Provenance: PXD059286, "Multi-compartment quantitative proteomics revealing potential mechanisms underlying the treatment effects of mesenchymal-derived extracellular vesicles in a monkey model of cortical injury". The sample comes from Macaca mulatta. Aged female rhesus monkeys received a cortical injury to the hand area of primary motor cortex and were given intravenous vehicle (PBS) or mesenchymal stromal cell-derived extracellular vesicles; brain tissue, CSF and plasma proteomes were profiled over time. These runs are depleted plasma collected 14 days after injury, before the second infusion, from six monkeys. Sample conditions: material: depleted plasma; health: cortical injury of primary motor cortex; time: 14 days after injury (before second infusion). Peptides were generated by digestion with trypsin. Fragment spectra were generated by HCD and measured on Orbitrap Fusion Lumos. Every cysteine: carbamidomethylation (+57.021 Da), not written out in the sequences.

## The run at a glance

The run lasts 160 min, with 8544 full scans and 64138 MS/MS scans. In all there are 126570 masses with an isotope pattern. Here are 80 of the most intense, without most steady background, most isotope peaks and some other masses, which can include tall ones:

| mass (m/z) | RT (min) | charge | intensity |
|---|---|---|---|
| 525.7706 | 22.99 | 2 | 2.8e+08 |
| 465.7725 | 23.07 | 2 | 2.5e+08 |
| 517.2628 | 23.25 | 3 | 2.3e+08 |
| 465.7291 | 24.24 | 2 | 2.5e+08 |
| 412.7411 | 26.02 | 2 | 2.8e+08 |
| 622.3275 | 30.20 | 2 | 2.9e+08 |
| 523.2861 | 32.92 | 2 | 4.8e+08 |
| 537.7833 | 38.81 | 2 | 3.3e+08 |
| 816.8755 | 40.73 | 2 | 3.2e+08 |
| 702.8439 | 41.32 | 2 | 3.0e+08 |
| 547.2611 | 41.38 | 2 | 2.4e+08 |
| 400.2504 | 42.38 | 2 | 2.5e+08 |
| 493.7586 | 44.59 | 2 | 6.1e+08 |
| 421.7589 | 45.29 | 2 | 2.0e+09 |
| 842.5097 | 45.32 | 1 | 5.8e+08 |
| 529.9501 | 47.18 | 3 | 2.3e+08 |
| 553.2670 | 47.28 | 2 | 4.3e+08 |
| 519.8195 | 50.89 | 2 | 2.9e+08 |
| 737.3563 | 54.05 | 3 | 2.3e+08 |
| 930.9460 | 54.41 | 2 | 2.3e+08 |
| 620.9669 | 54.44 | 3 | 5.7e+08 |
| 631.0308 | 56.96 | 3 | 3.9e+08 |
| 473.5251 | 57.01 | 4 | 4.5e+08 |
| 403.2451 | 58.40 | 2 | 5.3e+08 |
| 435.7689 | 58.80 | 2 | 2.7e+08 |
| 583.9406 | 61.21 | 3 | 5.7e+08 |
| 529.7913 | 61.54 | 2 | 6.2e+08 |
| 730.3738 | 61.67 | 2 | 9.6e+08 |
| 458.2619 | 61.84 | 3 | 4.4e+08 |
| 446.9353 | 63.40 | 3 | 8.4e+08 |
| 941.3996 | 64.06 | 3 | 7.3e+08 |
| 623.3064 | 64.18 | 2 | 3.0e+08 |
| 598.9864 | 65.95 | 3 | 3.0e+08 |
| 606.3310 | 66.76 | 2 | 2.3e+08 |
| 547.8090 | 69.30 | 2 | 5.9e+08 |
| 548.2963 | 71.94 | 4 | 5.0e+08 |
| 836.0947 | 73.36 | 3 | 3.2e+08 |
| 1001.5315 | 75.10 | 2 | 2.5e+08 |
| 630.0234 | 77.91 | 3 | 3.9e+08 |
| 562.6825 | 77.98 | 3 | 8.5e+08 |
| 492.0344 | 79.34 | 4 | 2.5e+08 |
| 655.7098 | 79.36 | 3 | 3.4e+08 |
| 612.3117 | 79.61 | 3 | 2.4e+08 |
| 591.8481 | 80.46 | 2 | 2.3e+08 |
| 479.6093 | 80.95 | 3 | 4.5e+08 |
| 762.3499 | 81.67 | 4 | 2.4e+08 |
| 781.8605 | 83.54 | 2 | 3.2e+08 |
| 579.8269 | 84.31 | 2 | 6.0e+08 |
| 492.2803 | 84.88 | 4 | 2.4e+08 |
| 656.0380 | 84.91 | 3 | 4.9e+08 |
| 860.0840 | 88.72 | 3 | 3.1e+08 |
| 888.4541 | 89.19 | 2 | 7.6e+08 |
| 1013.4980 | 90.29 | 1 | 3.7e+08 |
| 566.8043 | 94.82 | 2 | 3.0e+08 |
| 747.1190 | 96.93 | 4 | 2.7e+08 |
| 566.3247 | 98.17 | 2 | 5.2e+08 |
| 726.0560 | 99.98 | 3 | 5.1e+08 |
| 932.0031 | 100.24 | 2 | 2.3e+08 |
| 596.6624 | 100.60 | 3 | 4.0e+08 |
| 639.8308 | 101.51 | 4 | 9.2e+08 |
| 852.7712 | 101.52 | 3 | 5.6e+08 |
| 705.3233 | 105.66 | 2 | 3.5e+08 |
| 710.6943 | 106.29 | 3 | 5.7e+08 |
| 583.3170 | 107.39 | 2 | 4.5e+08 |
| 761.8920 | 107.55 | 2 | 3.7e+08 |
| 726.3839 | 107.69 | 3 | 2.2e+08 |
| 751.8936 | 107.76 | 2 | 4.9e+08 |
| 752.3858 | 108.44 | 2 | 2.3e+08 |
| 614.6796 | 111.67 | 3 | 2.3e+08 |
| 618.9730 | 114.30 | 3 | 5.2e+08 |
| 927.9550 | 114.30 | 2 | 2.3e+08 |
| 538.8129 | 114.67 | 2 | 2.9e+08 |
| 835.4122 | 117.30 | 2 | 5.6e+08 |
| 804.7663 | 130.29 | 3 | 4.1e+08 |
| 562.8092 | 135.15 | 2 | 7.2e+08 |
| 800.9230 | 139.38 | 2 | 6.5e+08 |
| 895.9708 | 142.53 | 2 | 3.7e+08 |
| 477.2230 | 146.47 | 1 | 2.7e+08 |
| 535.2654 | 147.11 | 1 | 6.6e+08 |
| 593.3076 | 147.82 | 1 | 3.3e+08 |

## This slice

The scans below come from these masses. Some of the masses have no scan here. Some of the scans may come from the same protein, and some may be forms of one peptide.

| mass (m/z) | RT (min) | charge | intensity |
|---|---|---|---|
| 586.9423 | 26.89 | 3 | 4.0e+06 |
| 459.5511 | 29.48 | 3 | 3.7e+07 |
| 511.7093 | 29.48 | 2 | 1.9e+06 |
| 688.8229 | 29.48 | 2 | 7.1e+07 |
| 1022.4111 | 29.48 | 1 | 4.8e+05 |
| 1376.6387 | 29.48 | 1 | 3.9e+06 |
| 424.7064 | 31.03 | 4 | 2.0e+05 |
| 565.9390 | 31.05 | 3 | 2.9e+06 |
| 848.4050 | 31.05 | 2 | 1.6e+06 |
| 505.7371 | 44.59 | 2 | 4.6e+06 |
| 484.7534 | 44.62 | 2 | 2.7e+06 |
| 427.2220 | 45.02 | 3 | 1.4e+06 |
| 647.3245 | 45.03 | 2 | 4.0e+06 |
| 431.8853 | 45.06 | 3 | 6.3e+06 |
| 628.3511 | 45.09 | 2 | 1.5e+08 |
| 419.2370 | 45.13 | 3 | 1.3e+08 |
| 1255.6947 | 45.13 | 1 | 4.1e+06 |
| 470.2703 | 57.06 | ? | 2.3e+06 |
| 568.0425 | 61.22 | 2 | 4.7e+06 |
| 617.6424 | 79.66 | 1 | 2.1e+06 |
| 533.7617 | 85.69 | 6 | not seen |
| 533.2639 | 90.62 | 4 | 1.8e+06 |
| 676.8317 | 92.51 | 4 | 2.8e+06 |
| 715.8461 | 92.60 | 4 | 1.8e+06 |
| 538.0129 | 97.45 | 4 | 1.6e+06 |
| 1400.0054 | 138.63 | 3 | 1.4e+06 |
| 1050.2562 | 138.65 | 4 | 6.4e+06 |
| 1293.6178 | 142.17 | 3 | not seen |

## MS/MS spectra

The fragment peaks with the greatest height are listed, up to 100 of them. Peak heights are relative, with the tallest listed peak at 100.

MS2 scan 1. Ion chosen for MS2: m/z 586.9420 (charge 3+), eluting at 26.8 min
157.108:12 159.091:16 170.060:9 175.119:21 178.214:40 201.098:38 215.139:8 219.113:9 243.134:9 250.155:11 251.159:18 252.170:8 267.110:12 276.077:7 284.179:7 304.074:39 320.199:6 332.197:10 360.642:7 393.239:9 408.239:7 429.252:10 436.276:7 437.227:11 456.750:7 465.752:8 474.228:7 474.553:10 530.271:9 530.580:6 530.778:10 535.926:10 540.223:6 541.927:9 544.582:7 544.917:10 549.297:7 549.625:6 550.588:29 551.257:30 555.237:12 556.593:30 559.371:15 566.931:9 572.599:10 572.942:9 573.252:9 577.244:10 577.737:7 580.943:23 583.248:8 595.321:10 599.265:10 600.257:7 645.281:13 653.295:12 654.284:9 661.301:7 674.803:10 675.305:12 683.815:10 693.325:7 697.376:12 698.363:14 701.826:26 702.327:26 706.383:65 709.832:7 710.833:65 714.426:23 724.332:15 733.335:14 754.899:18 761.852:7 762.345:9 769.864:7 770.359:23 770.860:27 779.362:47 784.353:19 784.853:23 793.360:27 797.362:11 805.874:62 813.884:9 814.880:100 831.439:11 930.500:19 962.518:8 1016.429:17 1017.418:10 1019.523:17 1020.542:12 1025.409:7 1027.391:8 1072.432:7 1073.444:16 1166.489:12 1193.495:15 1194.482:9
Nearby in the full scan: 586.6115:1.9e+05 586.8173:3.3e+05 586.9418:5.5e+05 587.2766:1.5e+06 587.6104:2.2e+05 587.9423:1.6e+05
What it could be:
1. FALVREDGGGHRVHR, carrying an iron(III) ion in place of three protons (+52.911 Da) at an undetermined site 40%
2. other 60%
From: Alpha-1-B glycoprotein (A1BG, F7FJQ0), if the peptide is right
What each peak is: 157.108 -> y1-H2O | 175.119 -> y1 | 219.113 -> b2 | 284.179 -> y4^2 | 332.197 -> b3 | 393.239 -> y3-H2O | 580.943 -> p-H2O^3 | 674.803 -> b12^2 | 675.305 -> b12^2 iso1 | 724.332 -> b13^2 | 761.852 -> y13-H2O^2 | 762.345 -> y13-NH3^2 | 770.860 -> y13^2 | 784.353 -> b14-NH3^2 | 784.853 -> b14-NH3^2 iso1 | 797.362 -> y14-H2O^2

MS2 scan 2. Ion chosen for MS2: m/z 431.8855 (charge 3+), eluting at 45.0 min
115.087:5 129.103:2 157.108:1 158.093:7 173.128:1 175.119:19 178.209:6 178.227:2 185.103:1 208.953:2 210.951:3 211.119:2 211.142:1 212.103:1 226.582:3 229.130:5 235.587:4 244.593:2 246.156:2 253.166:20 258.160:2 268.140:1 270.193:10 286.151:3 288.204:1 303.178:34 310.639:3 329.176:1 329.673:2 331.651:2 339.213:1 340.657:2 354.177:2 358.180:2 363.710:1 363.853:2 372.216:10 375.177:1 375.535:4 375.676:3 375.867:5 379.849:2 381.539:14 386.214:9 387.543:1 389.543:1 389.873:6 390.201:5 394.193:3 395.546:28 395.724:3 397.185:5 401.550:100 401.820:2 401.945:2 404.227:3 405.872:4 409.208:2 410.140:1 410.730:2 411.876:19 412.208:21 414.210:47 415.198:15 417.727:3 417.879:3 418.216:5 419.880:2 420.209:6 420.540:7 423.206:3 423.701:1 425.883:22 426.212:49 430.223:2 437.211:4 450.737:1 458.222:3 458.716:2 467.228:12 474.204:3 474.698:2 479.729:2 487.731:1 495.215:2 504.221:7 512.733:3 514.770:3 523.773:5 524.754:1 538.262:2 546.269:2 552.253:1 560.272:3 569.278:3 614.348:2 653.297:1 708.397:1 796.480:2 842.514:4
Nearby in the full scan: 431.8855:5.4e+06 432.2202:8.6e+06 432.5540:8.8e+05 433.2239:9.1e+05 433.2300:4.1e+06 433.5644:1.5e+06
What it could be:
1. LRCLAPLEGAR with a calcium ion in place of two protons (+37.947 Da) (unlocalised) 90%
From: Alpha-1-B glycoprotein (A1BG, F7FJQ0)
What each peak is: 157.108 -> y1-H2O | 158.093 -> y1-NH3 | 175.119 -> y1 | 226.582 -> y4-H2O^2 | 229.130 -> y2-NH3 | 235.587 -> y4^2 | 246.156 -> y2 | 253.166 -> b2-NH3 | 270.193 -> b2 | 286.151 -> y3-NH3 | 303.178 -> y3 | 331.651 -> y6-H2O^2 | 340.657 -> y6^2 | 394.193 -> y10^3 | 404.227 -> b7-NH3^2 | 425.883 -> p-H2O^3 | 426.212 -> p-NH3^3 | 430.223 -> b3 | 487.731 -> b8-NH3^2 | 504.221 -> y9-NH3^2 | 512.733 -> y9^2 | 524.754 -> b9^2 | 560.272 -> b10^2 | 614.348 -> b5

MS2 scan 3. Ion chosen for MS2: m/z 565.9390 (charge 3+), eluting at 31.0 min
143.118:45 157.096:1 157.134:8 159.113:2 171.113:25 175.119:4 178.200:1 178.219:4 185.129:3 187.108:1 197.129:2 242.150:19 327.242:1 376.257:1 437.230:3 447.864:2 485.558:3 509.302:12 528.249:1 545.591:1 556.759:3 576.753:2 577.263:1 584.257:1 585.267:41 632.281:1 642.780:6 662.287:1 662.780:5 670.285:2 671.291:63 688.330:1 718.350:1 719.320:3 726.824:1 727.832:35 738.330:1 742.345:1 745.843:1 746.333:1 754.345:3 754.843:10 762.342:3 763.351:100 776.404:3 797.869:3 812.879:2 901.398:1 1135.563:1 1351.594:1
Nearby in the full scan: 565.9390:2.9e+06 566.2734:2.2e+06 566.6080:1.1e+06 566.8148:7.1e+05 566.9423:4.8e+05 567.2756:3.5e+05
What it could be:
1. AVALGDGGHYTCRYR 99%
From: Alpha-1-B glycoprotein (A1BG, F7FJQ0)
What each peak is: 143.118 -> a2 | 157.134 -> int AL-CO | 171.113 -> b2 | 175.119 -> y1 | 185.129 -> int AL | 242.150 -> b3 | 485.558 -> y12^3 | 528.249 -> y7^2 | 556.759 -> y8^2 | 576.753 -> y9-NH3^2 | 585.267 -> y9^2 | 642.780 -> y10^2 | 662.287 -> y11-H2O^2 | 662.780 -> y11-NH3^2 | 671.291 -> y11^2 | 719.320 -> y12-NH3^2 | 727.832 -> y12^2 | 738.330 -> y5-NH3 | 754.345 -> y13-H2O^2 | 754.843 -> y13-NH3^2 | 763.351 -> y13^2 | 812.879 -> y14^2 | 901.398 -> y6-NH3

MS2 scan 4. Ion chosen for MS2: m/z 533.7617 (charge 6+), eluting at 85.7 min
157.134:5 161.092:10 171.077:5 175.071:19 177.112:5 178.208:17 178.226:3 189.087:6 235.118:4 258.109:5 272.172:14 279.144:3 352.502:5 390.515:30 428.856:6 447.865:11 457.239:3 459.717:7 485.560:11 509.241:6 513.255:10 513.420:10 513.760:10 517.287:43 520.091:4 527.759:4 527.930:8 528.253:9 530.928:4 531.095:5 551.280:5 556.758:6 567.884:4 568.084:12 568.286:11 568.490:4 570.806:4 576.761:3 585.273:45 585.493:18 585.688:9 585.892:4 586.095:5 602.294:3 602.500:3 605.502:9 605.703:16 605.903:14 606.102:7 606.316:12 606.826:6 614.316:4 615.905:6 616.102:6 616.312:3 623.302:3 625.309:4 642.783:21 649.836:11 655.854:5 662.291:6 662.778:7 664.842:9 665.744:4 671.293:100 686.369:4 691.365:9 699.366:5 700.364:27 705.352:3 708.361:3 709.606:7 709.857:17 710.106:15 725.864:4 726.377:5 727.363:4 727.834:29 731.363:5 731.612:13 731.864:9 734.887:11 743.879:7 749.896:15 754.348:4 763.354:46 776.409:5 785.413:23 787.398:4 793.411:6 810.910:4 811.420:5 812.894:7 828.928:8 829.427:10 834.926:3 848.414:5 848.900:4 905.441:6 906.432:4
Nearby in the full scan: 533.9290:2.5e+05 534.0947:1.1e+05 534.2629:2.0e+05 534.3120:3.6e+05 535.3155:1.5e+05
Compared with scan 3, this peptide measures about 1501.73 Da heavier. Shared peaks include scan 3's y8^2, y9^2, y10^2, y11^2, y12^2, y12^3, y13^2 and y14^2.
What it could be:
1. SSTSPDRIFFHLNAVALGDGGHYTCRYR 90%
From: Alpha-1-B glycoprotein (A1BG, F7FJQ0)
What each peak is: 175.071 -> b2 | 258.109 -> b3-H2O | 352.502 -> y7^3 | 390.515 -> y9^3 | 428.856 -> y10^3 | 447.865 -> y11^3 | 459.717 -> y6^2 | 485.560 -> y12^3 | 509.241 -> y13^3 | 528.253 -> y7^2 | 530.928 -> p-NH3^6 | 531.095 -> p-NH3^6 iso1 | 556.758 -> y8^2 | 576.761 -> y9-NH3^2 | 585.273 -> y9^2 | 642.783 -> y10^2 | 662.291 -> y11-H2O^2 | 662.778 -> y11-NH3^2 | 671.293 -> y11^2 | 727.834 -> y12^2 | 754.348 -> y13-H2O^2 | 763.354 -> y13^2 | 776.409 -> int PDRIFF | 787.398 -> b14^2 | 812.894 -> y14^2 | 848.414 -> y15^2 | 905.441 -> y16^2

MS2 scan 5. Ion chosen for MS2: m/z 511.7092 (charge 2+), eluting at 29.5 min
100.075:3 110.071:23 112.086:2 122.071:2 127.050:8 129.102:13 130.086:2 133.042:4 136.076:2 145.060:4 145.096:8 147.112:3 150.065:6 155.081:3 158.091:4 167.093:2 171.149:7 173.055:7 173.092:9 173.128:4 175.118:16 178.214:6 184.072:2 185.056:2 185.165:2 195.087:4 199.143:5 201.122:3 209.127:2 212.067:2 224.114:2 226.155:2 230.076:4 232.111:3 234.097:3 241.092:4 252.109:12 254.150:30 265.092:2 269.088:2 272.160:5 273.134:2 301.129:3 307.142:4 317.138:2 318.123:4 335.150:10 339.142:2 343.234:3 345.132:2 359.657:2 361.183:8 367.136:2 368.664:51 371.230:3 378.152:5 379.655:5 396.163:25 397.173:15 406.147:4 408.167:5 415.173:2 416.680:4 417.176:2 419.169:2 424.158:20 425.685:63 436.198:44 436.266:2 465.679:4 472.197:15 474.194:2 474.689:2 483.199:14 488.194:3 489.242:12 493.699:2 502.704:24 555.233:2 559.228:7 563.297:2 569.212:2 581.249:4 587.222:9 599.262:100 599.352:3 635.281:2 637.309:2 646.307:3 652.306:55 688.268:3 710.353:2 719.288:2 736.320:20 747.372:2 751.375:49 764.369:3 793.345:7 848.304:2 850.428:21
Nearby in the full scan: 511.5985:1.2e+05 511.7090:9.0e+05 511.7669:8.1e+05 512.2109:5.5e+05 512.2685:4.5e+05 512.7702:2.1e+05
What it could be:
1. GDGGHYTCR 99%
From: Alpha-1-B glycoprotein (A1BG, F7FJQ0)
What each peak is: 110.071 -> imm(H) | 112.086 -> imm(R-NH3) | 133.042 -> imm(C(cam)) | 136.076 -> imm(Y) | 145.060 -> a2 | 158.091 -> y1-NH3 | 167.093 -> int GH-CO | 173.055 -> b2 | 175.118 -> y1 | 195.087 -> int GH | 212.067 -> b3-H2O | 230.076 -> b3 | 252.109 -> int GGH | 269.088 -> b4-H2O | 273.134 -> int HY-CO | 301.129 -> int HY | 317.138 -> y2-H2O | 318.123 -> y2-NH3 | 335.150 -> y2 | 359.657 -> y5-H2O^2 | 367.136 -> int DGGH | 368.664 -> y5^2 | 396.163 -> a5 | 397.173 -> y6^2 | 406.147 -> b5-H2O | 415.173 -> int GGHY | 416.680 -> y7-H2O^2 | 417.176 -> y7-NH3^2 | 419.169 -> y3-NH3 | 424.158 -> b5 | 425.685 -> y7^2 | 436.198 -> y3 | 474.194 -> y8-H2O^2 | 474.689 -> y8-NH3^2 | 483.199 -> y8^2 | 502.704 -> p-H2O^2 | 559.228 -> a6 | 569.212 -> b6-H2O | 581.249 -> y4-H2O | 587.222 -> b6 | 599.262 -> y4 | 688.268 -> b7 | 719.288 -> y5-NH3 | 736.320 -> y5 | 793.345 -> y6 | 848.304 -> b8

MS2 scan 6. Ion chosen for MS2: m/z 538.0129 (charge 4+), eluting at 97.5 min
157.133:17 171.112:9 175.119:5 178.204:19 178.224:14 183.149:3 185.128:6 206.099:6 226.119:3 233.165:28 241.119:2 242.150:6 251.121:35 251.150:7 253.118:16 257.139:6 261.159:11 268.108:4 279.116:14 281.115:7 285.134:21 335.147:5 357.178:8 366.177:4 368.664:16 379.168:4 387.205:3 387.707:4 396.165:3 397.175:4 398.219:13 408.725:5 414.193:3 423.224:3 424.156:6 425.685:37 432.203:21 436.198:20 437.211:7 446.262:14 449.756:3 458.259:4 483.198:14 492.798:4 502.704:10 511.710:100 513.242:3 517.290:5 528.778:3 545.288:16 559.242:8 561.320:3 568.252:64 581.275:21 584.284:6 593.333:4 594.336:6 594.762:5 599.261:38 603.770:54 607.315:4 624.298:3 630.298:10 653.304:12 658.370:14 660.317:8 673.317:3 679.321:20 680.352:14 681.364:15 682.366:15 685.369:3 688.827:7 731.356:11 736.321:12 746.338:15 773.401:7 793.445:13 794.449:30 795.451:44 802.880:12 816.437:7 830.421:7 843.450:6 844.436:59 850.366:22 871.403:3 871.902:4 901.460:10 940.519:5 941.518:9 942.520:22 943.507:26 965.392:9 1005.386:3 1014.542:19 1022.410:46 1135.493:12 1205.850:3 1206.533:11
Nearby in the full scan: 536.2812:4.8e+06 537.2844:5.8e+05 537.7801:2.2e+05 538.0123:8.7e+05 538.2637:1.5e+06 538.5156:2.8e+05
Relative to scan 5, this peptide measures about 1126.62 Da heavier. Shared peaks include that scan's y2, y3, y4, y5, y5^2, y6^2, y7^2 and y8^2.
What it could be:
1. IFFHLN(deam)AVALGDGGHYTCR 99%
From: Alpha-1-B glycoprotein (A1BG, F7FJQ0)
What each peak is: 157.133 -> int AL-CO | 171.112 -> int AV | 175.119 -> y1 | 185.128 -> int AL | 233.165 -> a2 | 242.150 -> int AVA | 251.150 -> int HL | 257.139 -> int FH-CO | 261.159 -> b2 | 285.134 -> int FH | 335.147 -> y2 | 357.178 -> int N(deam)AVA | 366.177 -> int HLN(deam) | 368.664 -> y5^2 | 379.168 -> y10^3 | 387.205 -> b6^2 | 397.175 -> y6^2 | 398.219 -> int FHL | 425.685 -> y7^2 | 432.203 -> int FFH | 436.198 -> y3 | 483.198 -> y8^2 | 502.704 -> y9-H2O^2 | 511.710 -> y9^2 | 517.290 -> a4 | 545.288 -> b4 | 559.242 -> y10-H2O^2 | 568.252 -> y10^2 | 581.275 -> y16^3 | 594.762 -> y11-H2O^2 | 599.261 -> y4 | 603.770 -> y11^2 | 630.298 -> y17^3 | 653.304 -> y12^2 | 658.370 -> b5 | 679.321 -> y18^3 | 688.827 -> y13^2 | 736.321 -> y5 | 746.338 -> y14^2 | 773.401 -> b6 | 802.880 -> y15^2 | 816.437 -> a7 | 844.436 -> b7 | 850.366 -> y7 | 871.403 -> y16^2 | 871.902 -> y16^2 iso1 | 943.507 -> b8 | 965.392 -> y8 | 1005.386 -> y9-NH3 | 1014.542 -> b9 | 1022.410 -> y9 | 1135.493 -> y10 | 1206.533 -> y11

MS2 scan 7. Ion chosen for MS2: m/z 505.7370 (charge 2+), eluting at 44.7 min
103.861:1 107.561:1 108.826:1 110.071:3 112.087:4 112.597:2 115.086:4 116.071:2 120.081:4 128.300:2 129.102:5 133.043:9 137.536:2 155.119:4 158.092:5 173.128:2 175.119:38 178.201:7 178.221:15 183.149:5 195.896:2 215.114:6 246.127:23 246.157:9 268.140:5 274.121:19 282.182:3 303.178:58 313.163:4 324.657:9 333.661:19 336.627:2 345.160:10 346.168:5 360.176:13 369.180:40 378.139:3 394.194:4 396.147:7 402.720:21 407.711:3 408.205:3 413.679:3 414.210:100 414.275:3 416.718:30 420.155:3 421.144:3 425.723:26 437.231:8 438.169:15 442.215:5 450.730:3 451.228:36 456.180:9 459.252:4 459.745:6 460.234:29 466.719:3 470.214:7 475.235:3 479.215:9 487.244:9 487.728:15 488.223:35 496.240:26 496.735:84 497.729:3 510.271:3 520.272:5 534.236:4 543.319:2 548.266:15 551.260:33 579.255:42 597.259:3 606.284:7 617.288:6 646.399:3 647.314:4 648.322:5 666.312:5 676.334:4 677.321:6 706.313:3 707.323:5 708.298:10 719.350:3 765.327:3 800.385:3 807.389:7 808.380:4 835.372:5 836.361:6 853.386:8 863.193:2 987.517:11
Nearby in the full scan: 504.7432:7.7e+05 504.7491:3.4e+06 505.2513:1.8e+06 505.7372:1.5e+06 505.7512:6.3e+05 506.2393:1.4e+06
Relative to scan 2, the neutral mass is about 283.18 Da lighter. Shared peaks include that scan's y1, y2 and y3.
What it could be:
1. CLAPLEGAR + an aluminium ion in place of three protons (+23.958 Da) (site open) 90%
From: Alpha-1-B glycoprotein (A1BG, F7FJQ0)
What each peak is: 112.087 -> imm(R-NH3) | 133.043 -> a1 | 158.092 -> y1-NH3 | 175.119 -> y1 | 246.127 -> a2 | 246.157 -> y2 | 274.121 -> b2 | 282.182 -> int LAP | 303.178 -> y3 | 324.657 -> y6-H2O^2 | 333.661 -> y6^2 | 345.160 -> b3 | 360.176 -> y7-H2O^2 | 369.180 -> y7^2 | 416.718 -> y8-H2O^2 | 425.723 -> y8^2 | 438.169 -> y4-H2O | 442.215 -> b4 | 456.180 -> y4 | 496.735 -> p-H2O^2 | 666.312 -> y6 | 708.298 -> b6 | 765.327 -> b7 | 836.361 -> b8

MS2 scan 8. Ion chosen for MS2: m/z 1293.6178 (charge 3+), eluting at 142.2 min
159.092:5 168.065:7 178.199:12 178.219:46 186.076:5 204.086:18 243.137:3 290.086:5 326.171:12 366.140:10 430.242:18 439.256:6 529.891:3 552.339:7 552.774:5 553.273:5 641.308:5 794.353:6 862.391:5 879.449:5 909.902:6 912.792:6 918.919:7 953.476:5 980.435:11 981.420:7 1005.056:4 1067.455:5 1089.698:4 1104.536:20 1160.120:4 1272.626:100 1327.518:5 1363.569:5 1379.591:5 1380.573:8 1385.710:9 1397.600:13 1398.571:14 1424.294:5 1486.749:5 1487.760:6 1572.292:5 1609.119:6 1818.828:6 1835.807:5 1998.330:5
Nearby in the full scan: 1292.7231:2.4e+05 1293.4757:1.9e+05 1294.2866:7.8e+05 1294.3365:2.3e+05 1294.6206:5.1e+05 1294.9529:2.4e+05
What it could be:
1. LHDNENAWSGDSAPVELILSDETLPAPEFTAEPASR 90%
From: Alpha-1-B glycoprotein (A1BG, F7FJQ0)
What each peak is: 159.092 -> imm(W) | 326.171 -> int PVE | 430.242 -> y4 | 439.256 -> int PVEL | 552.339 -> int PVELI | 552.774 -> y10^2 | 553.273 -> y10^2 iso1 | 794.353 -> b7 | 909.902 -> b17-NH3^2 | 980.435 -> b8 | 1067.455 -> b9 | 1104.536 -> y10 | 1272.626 -> y12 | 1385.710 -> y13 | 1486.749 -> y14 | 1487.760 -> y14 iso1 | 1818.828 -> b17-NH3 | 1835.807 -> b17

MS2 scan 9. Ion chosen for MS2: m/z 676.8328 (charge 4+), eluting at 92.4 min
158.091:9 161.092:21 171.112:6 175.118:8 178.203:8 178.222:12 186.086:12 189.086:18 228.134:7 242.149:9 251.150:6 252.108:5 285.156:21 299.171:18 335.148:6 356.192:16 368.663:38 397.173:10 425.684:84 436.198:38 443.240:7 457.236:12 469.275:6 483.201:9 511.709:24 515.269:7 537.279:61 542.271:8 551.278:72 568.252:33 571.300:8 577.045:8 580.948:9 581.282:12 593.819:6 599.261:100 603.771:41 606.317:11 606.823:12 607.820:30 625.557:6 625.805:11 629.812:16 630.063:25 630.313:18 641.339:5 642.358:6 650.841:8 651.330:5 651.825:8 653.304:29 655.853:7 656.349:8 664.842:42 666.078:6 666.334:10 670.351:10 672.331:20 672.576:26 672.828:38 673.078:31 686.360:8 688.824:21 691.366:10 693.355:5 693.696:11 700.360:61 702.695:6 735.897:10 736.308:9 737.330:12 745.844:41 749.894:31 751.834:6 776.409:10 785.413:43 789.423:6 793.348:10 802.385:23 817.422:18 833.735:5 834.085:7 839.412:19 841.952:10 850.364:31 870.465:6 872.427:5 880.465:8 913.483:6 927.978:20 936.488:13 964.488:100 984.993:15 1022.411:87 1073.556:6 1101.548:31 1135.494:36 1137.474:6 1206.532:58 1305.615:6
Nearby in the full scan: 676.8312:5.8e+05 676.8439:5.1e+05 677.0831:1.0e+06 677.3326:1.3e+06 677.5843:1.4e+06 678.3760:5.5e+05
Compared with scan 5, this peptide measures about 1681.90 Da heavier. Recurring here: scan 5's y2, y3, y4, y5^2, y6, y6^2, y7^2 and y8^2.
What it could be:
1. TSPDRIFFHLNAVALGDGGHYTCR 99%
From: Alpha-1-B glycoprotein (A1BG, F7FJQ0)
What each peak is: 158.091 -> y1-NH3 | 161.092 -> a2 | 171.112 -> int AV | 175.118 -> y1 | 186.086 -> int NA | 189.086 -> b2 | 228.134 -> int LN | 242.149 -> int AVA | 251.150 -> int HL | 252.108 -> int GGH | 285.156 -> int NAV | 299.171 -> int LNA | 335.148 -> y2 | 356.192 -> int NAVA | 368.663 -> y5^2 | 397.173 -> y6^2 | 425.684 -> y7^2 | 436.198 -> y3 | 483.201 -> y8^2 | 511.709 -> y9^2 | 542.271 -> b9-H2O^2 | 551.278 -> b9^2 | 568.252 -> y10^2 | 580.948 -> y16^3 | 581.282 -> y16^3 iso1 | 599.261 -> y4 | 603.771 -> y11^2 | 607.820 -> b10^2 | 629.812 -> y22^4 | 630.063 -> y22^4 iso1 | 630.313 -> y22^4 iso2 | 642.358 -> a6 | 653.304 -> y12^2 | 664.842 -> b11^2 | 670.351 -> b6 | 672.331 -> p-H2O^4 | 672.576 -> p-NH3^4 | 672.828 -> p-NH3^4 iso1 | 673.078 -> p-NH3^4 iso2 | 688.824 -> y13^2 | 700.360 -> b12^2 | 702.695 -> b20^3 | 737.330 -> y14-NH3^2 | 745.844 -> y14^2 | 749.894 -> b13^2 | 776.409 -> b14-H2O^2 | 785.413 -> b14^2 | 789.423 -> a7 | 793.348 -> y6 | 802.385 -> y15^2 | 817.422 -> b7 | 839.412 -> y22^3 | 841.952 -> b15^2 | 850.364 -> y7 | 870.465 -> b16^2 | 927.978 -> b17^2 | 936.488 -> a8 | 964.488 -> b8 | 984.993 -> b19^2 | 1022.411 -> y9 | 1073.556 -> a9 | 1101.548 -> b9 | 1135.494 -> y10 | 1206.532 -> y11

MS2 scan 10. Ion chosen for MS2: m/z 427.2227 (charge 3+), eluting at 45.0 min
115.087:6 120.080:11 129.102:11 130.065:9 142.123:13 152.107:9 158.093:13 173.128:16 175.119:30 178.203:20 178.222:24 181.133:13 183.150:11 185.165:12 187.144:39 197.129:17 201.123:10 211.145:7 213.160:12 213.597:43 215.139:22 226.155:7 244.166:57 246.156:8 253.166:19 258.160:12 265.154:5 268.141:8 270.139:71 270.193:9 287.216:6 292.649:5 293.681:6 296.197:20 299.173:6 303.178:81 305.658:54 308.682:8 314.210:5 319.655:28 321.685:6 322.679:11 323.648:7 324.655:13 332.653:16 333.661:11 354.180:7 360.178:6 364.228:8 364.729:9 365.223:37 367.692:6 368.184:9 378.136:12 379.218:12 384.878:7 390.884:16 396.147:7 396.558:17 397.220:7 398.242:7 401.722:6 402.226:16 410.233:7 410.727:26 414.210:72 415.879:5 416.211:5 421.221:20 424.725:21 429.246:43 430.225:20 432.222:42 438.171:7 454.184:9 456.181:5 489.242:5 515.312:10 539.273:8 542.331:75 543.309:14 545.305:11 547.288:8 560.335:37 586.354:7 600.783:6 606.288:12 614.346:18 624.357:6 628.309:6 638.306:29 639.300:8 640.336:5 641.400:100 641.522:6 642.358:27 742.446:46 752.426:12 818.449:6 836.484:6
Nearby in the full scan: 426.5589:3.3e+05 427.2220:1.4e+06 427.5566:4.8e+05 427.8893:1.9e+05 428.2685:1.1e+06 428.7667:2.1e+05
What it could be: unassigned

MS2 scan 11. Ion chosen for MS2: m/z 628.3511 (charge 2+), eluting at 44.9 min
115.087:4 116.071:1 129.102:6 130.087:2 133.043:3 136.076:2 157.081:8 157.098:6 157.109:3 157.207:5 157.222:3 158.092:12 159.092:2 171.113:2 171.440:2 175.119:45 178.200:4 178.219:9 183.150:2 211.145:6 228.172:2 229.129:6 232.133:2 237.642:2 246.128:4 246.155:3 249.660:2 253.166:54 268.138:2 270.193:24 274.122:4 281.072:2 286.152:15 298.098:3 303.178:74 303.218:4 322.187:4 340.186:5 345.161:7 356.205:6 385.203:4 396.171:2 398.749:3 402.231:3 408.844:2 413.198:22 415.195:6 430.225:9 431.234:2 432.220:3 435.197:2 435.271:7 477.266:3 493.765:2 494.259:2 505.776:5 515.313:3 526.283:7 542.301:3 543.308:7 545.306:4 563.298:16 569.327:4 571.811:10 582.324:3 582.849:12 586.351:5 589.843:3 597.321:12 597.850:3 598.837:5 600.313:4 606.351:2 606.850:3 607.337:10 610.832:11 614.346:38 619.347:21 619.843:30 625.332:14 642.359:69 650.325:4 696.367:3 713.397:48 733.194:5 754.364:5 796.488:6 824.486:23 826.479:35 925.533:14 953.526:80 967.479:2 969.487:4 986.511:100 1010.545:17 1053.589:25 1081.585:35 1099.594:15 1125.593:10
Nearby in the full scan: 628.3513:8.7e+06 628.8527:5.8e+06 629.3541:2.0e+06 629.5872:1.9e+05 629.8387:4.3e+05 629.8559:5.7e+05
Against scan 2, this peptide measures about 37.95 Da lighter. Shared peaks include that scan's b2, b3, b5, y1, y2 and y3. Shifted by that mass, divided by the ion's charge: scan 2's b9^2 to 505.776.
What it could be:
1. LRCLAPLEGAR 99%
From: Alpha-1-B glycoprotein (A1BG, F7FJQ0)
What each peak is: 133.043 -> imm(C(cam)) | 157.109 -> y1-H2O | 158.092 -> y1-NH3 | 175.119 -> y1 | 183.150 -> int PL-CO | 211.145 -> int PL | 229.129 -> y2-NH3 | 246.128 -> int CL-CO | 246.155 -> y2 | 253.166 -> b2-NH3 | 270.193 -> b2 | 274.122 -> int CL | 286.152 -> y3-NH3 | 303.178 -> y3 | 340.186 -> int PLE | 345.161 -> int CLA | 356.205 -> b6^2 | 402.231 -> a3 | 413.198 -> b3-NH3 | 415.195 -> y4-NH3 | 430.225 -> b3 | 432.220 -> y4 | 477.266 -> b8^2 | 505.776 -> b9^2 | 515.313 -> a4 | 526.283 -> b4-NH3 | 543.308 -> b4 | 545.306 -> y5 | 563.298 -> y10-NH3^2 | 571.811 -> y10^2 | 586.351 -> a5 | 597.321 -> b5-NH3 | 614.346 -> b5 | 619.347 -> p-H2O^2 | 619.843 -> p-NH3^2 | 625.332 -> y6-NH3 | 642.359 -> y6 | 696.367 -> y7-NH3 | 713.397 -> y7 | 796.488 -> a7 | 824.486 -> b7 | 826.479 -> y8 | 925.533 -> a8 | 953.526 -> b8 | 969.487 -> y9-NH3 | 986.511 -> y9 | 1010.545 -> b9 | 1053.589 -> a10 | 1081.585 -> b10 | 1125.593 -> y10-NH3

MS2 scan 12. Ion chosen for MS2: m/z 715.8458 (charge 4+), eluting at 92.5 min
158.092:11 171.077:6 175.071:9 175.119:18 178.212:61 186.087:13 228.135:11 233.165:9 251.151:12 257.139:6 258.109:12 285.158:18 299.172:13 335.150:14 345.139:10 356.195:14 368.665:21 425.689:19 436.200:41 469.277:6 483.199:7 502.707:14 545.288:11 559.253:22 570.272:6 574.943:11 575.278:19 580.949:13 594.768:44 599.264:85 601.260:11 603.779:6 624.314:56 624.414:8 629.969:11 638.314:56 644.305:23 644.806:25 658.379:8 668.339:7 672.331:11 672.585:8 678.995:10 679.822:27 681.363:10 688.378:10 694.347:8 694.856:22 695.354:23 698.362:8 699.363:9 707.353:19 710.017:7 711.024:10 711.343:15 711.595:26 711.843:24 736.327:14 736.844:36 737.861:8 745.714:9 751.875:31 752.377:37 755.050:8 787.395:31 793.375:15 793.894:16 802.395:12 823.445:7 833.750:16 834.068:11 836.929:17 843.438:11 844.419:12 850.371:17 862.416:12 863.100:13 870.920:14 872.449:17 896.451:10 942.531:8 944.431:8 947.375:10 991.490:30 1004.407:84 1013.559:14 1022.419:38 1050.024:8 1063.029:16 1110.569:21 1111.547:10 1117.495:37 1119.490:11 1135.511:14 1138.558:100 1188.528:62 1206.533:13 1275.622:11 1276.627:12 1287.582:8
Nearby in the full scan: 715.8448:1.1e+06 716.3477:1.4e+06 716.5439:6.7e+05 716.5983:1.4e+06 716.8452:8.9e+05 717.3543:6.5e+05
What it could be: not identified

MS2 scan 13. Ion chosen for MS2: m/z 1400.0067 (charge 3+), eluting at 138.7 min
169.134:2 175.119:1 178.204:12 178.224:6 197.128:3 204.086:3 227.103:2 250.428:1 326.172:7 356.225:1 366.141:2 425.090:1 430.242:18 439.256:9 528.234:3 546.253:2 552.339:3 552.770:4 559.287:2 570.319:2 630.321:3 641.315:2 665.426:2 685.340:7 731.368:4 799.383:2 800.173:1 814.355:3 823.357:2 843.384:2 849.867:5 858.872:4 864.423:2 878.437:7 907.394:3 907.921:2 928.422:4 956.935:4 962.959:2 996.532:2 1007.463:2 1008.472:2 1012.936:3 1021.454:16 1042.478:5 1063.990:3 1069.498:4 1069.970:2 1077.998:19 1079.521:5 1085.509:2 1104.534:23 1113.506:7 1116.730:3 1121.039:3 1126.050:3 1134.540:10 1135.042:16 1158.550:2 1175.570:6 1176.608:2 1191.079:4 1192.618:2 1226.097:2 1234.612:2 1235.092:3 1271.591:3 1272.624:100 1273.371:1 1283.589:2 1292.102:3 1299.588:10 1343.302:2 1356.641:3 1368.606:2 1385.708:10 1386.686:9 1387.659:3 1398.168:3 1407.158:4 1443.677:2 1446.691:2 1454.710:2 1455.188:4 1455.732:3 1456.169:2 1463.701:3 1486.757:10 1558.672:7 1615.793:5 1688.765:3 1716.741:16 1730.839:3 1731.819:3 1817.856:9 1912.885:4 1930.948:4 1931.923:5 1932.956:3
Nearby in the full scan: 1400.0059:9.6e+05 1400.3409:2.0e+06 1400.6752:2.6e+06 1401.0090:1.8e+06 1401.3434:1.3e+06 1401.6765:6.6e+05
Compared with scan 8, this peptide measures about 319.17 Da heavier. Shared peaks include scan 8's y4, y10, y10^2, y12, y13 and y14. Moved by the same mass: scan 8's b7 to 1113.506 (b9 here), b8 to 1299.588 (b10 here).
What it could be:
1. YRLHDNENAWSGDSAPVELILSDETLPAPEFTAEPASR 99%
From: Alpha-1-B glycoprotein (A1BG, F7FJQ0)
What each peak is: 169.134 -> int PV-CO | 175.119 -> y1 | 197.128 -> int PV | 227.103 -> int PE | 326.172 -> int PVE | 430.242 -> y4 | 439.256 -> int PVEL | 546.253 -> int PEFTA | 552.339 -> int PVELI | 552.770 -> y10^2 | 559.287 -> y5 | 570.319 -> b4 | 630.321 -> y6 | 665.426 -> int PVELIL | 685.340 -> b5 | 731.368 -> y7 | 799.383 -> b6 | 814.355 -> b14-H2O^2 | 823.357 -> b14^2 | 849.867 -> b15-H2O^2 | 858.872 -> b15^2 | 878.437 -> y8 | 907.394 -> b16^2 | 928.422 -> b7 | 956.935 -> b17^2 | 1012.936 -> b18-NH3^2 | 1021.454 -> b18^2 | 1042.478 -> b8 | 1077.998 -> b19^2 | 1085.509 -> a9 | 1104.534 -> y10 | 1113.506 -> b9 | 1134.540 -> b20^2 | 1135.042 -> b20^2 iso1 | 1158.550 -> y11-NH3 | 1175.570 -> y11 | 1191.079 -> b21^2 | 1271.591 -> a10 | 1272.624 -> y12 | 1283.589 -> b23-NH3^2 | 1292.102 -> b23^2 | 1299.588 -> b10 | 1356.641 -> b24^2 | 1368.606 -> b11-H2O | 1385.708 -> y13 | 1407.158 -> b25^2 | 1455.188 -> b26-NH3^2 | 1463.701 -> b26^2 | 1486.757 -> y14 | 1558.672 -> b13 | 1615.793 -> y15 | 1716.741 -> b15 | 1730.839 -> y16 | 1817.856 -> y17 | 1930.948 -> y18

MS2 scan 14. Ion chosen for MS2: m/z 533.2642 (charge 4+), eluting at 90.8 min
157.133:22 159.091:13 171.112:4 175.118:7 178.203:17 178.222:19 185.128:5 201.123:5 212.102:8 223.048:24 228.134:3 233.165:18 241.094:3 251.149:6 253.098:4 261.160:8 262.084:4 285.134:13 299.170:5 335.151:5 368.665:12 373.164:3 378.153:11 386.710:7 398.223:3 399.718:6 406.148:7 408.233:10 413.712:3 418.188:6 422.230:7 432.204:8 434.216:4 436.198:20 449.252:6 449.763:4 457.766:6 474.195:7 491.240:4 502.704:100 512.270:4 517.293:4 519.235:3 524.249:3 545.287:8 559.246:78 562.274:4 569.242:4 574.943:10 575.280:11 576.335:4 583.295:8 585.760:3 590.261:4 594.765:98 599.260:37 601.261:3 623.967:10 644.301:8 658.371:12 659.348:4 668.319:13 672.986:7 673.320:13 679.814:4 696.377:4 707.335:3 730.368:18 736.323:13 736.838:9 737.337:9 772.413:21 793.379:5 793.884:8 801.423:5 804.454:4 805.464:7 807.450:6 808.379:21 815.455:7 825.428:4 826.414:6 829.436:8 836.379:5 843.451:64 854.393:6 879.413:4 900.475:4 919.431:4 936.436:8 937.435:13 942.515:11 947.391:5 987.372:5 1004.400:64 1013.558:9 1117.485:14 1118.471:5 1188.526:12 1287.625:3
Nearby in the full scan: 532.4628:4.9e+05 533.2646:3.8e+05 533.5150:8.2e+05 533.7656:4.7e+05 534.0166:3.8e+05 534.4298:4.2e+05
Compared with scan 6, the neutral mass is about 18.99 Da lighter. Shared peaks include that scan's b4, b5, y1, y2, y3, y4, y5 and y5^2. Shifted by that mass, divided by the ion's charge: that scan's y14^2 to 736.838, y15^2 to 793.379, y16^3 to 574.943, y17^3 to 623.967, y18^3 to 672.986.
What it could be:
1. IFFHLNAVALGD(-h2o)GGHYTCR 85%
2. other 15%
From: Alpha-1-B glycoprotein (A1BG, F7FJQ0)
What each peak is: 157.133 -> int AL-CO | 171.112 -> int AV | 175.118 -> y1 | 185.128 -> int AL | 228.134 -> int LN | 233.165 -> a2 | 251.149 -> int HL | 261.160 -> b2 | 262.084 -> int TC | 285.134 -> int FH | 299.170 -> int LNA | 335.151 -> y2 | 368.665 -> y5^2 | 373.164 -> y10^3 | 386.710 -> b6^2 | 408.233 -> b3 | 413.712 -> b7-NH3^2 | 418.188 -> y3-H2O | 422.230 -> b7^2 | 432.204 -> int FFH | 436.198 -> y3 | 474.195 -> y8^2 | 502.704 -> y9^2 | 517.293 -> a4 | 545.287 -> b4 | 559.246 -> y10^2 | 574.943 -> y16^3 | 575.280 -> y16^3 iso1 | 585.760 -> y11-H2O^2 | 594.765 -> y11^2 | 599.260 -> y4 | 623.967 -> y17^3 | 644.301 -> y12^2 | 658.371 -> b5 | 672.986 -> y18^3 | 673.320 -> y18^3 iso1 | 679.814 -> y13^2 | 736.323 -> y5 | 736.838 -> y14^2 | 737.337 -> y14^2 iso1 | 772.413 -> b6 | 793.379 -> y15^2 | 793.884 -> y15^2 iso1 | 815.455 -> a7 | 826.414 -> b7-NH3 | 843.451 -> b7 | 942.515 -> b8 | 947.391 -> y8 | 987.372 -> y9-NH3 | 1004.400 -> y9 | 1013.558 -> b9 | 1117.485 -> y10 | 1188.526 -> y11

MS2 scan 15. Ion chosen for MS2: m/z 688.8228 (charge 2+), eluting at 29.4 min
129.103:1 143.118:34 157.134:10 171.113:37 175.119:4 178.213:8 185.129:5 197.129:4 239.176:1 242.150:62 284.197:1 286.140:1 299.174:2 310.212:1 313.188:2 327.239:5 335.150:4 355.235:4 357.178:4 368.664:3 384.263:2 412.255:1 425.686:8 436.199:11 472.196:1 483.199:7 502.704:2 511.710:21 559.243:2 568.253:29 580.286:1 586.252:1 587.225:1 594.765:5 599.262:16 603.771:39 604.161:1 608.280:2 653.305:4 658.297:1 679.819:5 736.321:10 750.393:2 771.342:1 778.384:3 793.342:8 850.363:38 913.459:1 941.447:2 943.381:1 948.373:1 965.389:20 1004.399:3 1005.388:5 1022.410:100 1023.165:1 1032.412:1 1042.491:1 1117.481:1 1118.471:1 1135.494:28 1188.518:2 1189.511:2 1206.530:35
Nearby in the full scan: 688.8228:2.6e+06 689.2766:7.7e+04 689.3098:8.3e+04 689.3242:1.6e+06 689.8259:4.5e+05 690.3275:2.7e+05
Compared with scan 3, this peptide measures about 319.16 Da lighter. Recurring here: scan 3's b2, b3 and y1. Shifted by that mass, divided by the ion's charge: scan 3's y9^2 to 425.686 (y7^2 here), y10^2 to 483.199 (y8^2 here), y11^2 to 511.710 (y9^2 here), y12^2 to 568.253 (y10^2 here), y13^2 to 603.771 (y11^2 here).
What it could be:
1. AVALGDGGHYTCR 99%
From: Alpha-1-B glycoprotein (A1BG, F7FJQ0)
What each peak is: 143.118 -> a2 | 157.134 -> int AL-CO | 171.113 -> b2 | 175.119 -> y1 | 185.129 -> int AL | 242.150 -> b3 | 284.197 -> int VAL | 286.140 -> int LGD | 327.239 -> a4 | 335.150 -> y2 | 355.235 -> b4 | 357.178 -> int ALGD | 384.263 -> a5 | 412.255 -> b5 | 425.686 -> y7^2 | 436.199 -> y3 | 483.199 -> y8^2 | 502.704 -> y9-H2O^2 | 511.710 -> y9^2 | 559.243 -> y10-H2O^2 | 568.253 -> y10^2 | 594.765 -> y11-H2O^2 | 599.262 -> y4 | 603.771 -> y11^2 | 653.305 -> y12^2 | 679.819 -> p-H2O^2 | 736.321 -> y5 | 750.393 -> a9 | 778.384 -> b9 | 793.342 -> y6 | 850.363 -> y7 | 913.459 -> a10 | 941.447 -> b10 | 948.373 -> y8-NH3 | 965.389 -> y8 | 1004.399 -> y9-H2O | 1005.388 -> y9-NH3 | 1022.410 -> y9 | 1042.491 -> b11 | 1117.481 -> y10-H2O | 1118.471 -> y10-NH3 | 1135.494 -> y10 | 1188.518 -> y11-H2O | 1189.511 -> y11-NH3 | 1206.530 -> y11

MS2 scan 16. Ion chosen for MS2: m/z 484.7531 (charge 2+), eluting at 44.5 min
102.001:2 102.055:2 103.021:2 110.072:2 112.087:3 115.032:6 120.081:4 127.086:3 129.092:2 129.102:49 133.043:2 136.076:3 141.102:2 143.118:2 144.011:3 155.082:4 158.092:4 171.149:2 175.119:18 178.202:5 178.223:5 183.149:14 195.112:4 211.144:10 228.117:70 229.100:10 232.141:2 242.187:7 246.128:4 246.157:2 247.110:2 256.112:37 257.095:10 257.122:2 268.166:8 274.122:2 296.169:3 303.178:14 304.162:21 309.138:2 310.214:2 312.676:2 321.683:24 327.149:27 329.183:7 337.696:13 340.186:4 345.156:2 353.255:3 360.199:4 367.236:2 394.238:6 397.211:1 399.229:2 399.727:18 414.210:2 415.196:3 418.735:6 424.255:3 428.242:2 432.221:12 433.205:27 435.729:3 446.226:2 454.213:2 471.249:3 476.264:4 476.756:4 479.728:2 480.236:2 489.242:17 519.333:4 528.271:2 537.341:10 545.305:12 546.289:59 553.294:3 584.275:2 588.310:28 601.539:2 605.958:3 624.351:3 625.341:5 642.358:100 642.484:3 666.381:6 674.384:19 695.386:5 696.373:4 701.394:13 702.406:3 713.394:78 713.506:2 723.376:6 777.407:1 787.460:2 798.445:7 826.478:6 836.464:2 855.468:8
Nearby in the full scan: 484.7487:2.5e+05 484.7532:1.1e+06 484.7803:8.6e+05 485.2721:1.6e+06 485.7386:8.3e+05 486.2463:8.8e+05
What it could be: not identified

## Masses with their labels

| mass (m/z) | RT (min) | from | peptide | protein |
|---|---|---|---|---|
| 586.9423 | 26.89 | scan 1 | FALVREDGGGHRVHR plus an iron(III) ion in place of three protons (+52.911 Da), site not determined (only a guess) | A1BG, if the peptide is right |
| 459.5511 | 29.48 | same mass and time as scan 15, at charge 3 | AVALGDGGHYTCR | A1BG |
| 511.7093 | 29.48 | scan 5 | GDGGHYTCR | A1BG |
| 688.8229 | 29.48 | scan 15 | AVALGDGGHYTCR | A1BG |
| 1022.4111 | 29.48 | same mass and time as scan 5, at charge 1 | GDGGHYTCR | A1BG |
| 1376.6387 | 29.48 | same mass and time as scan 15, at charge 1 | AVALGDGGHYTCR | A1BG |
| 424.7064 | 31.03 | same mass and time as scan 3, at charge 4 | AVALGDGGHYTCRYR | A1BG |
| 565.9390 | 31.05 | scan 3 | AVALGDGGHYTCRYR | A1BG |
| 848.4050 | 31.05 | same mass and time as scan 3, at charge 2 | AVALGDGGHYTCRYR | A1BG |
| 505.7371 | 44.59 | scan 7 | CLAPLEGAR and an aluminium ion in place of three protons (+23.958 Da), position not fixed by the fragments | A1BG |
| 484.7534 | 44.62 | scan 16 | unlabelled | - |
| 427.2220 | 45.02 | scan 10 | unlabelled | - |
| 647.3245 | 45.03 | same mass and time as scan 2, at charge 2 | LRCLAPLEGAR with a calcium ion in place of two protons (+37.947 Da) (unlocalised) | A1BG |
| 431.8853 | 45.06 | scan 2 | LRCLAPLEGAR and a calcium ion in place of two protons (+37.947 Da), position not fixed by the fragments | A1BG |
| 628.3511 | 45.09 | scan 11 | LRCLAPLEGAR | A1BG |
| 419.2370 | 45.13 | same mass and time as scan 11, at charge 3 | LRCLAPLEGAR | A1BG |
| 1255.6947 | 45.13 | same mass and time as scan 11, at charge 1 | LRCLAPLEGAR | A1BG |
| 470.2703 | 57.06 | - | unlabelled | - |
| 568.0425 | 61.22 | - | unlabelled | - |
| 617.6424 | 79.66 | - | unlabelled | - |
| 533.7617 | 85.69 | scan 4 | SSTSPDRIFFHLNAVALGDGGHYTCRYR | A1BG |
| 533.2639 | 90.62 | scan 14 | IFFHLNAVALGD(-h2o)GGHYTCR | A1BG |
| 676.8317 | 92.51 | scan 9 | TSPDRIFFHLNAVALGDGGHYTCR | A1BG |
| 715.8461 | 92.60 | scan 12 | unlabelled | - |
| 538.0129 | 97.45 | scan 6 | IFFHLN(deam)AVALGDGGHYTCR | A1BG |
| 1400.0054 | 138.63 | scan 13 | YRLHDNENAWSGDSAPVELILSDETLPAPEFTAEPASR | A1BG |
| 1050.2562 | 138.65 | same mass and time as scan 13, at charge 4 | YRLHDNENAWSGDSAPVELILSDETLPAPEFTAEPASR | A1BG |
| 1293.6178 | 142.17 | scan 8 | LHDNENAWSGDSAPVELILSDETLPAPEFTAEPASR | A1BG |

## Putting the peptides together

- Scans 2, 3, 4, 5, 6, 7, 8, 9, 11, 13, 14 and 15: 10 peptides of Alpha-1-B glycoprotein (A1BG, F7FJQ0). These scans cover residues 303-366 and 376-386 of its 549 residues. Scan 1 may belong here too.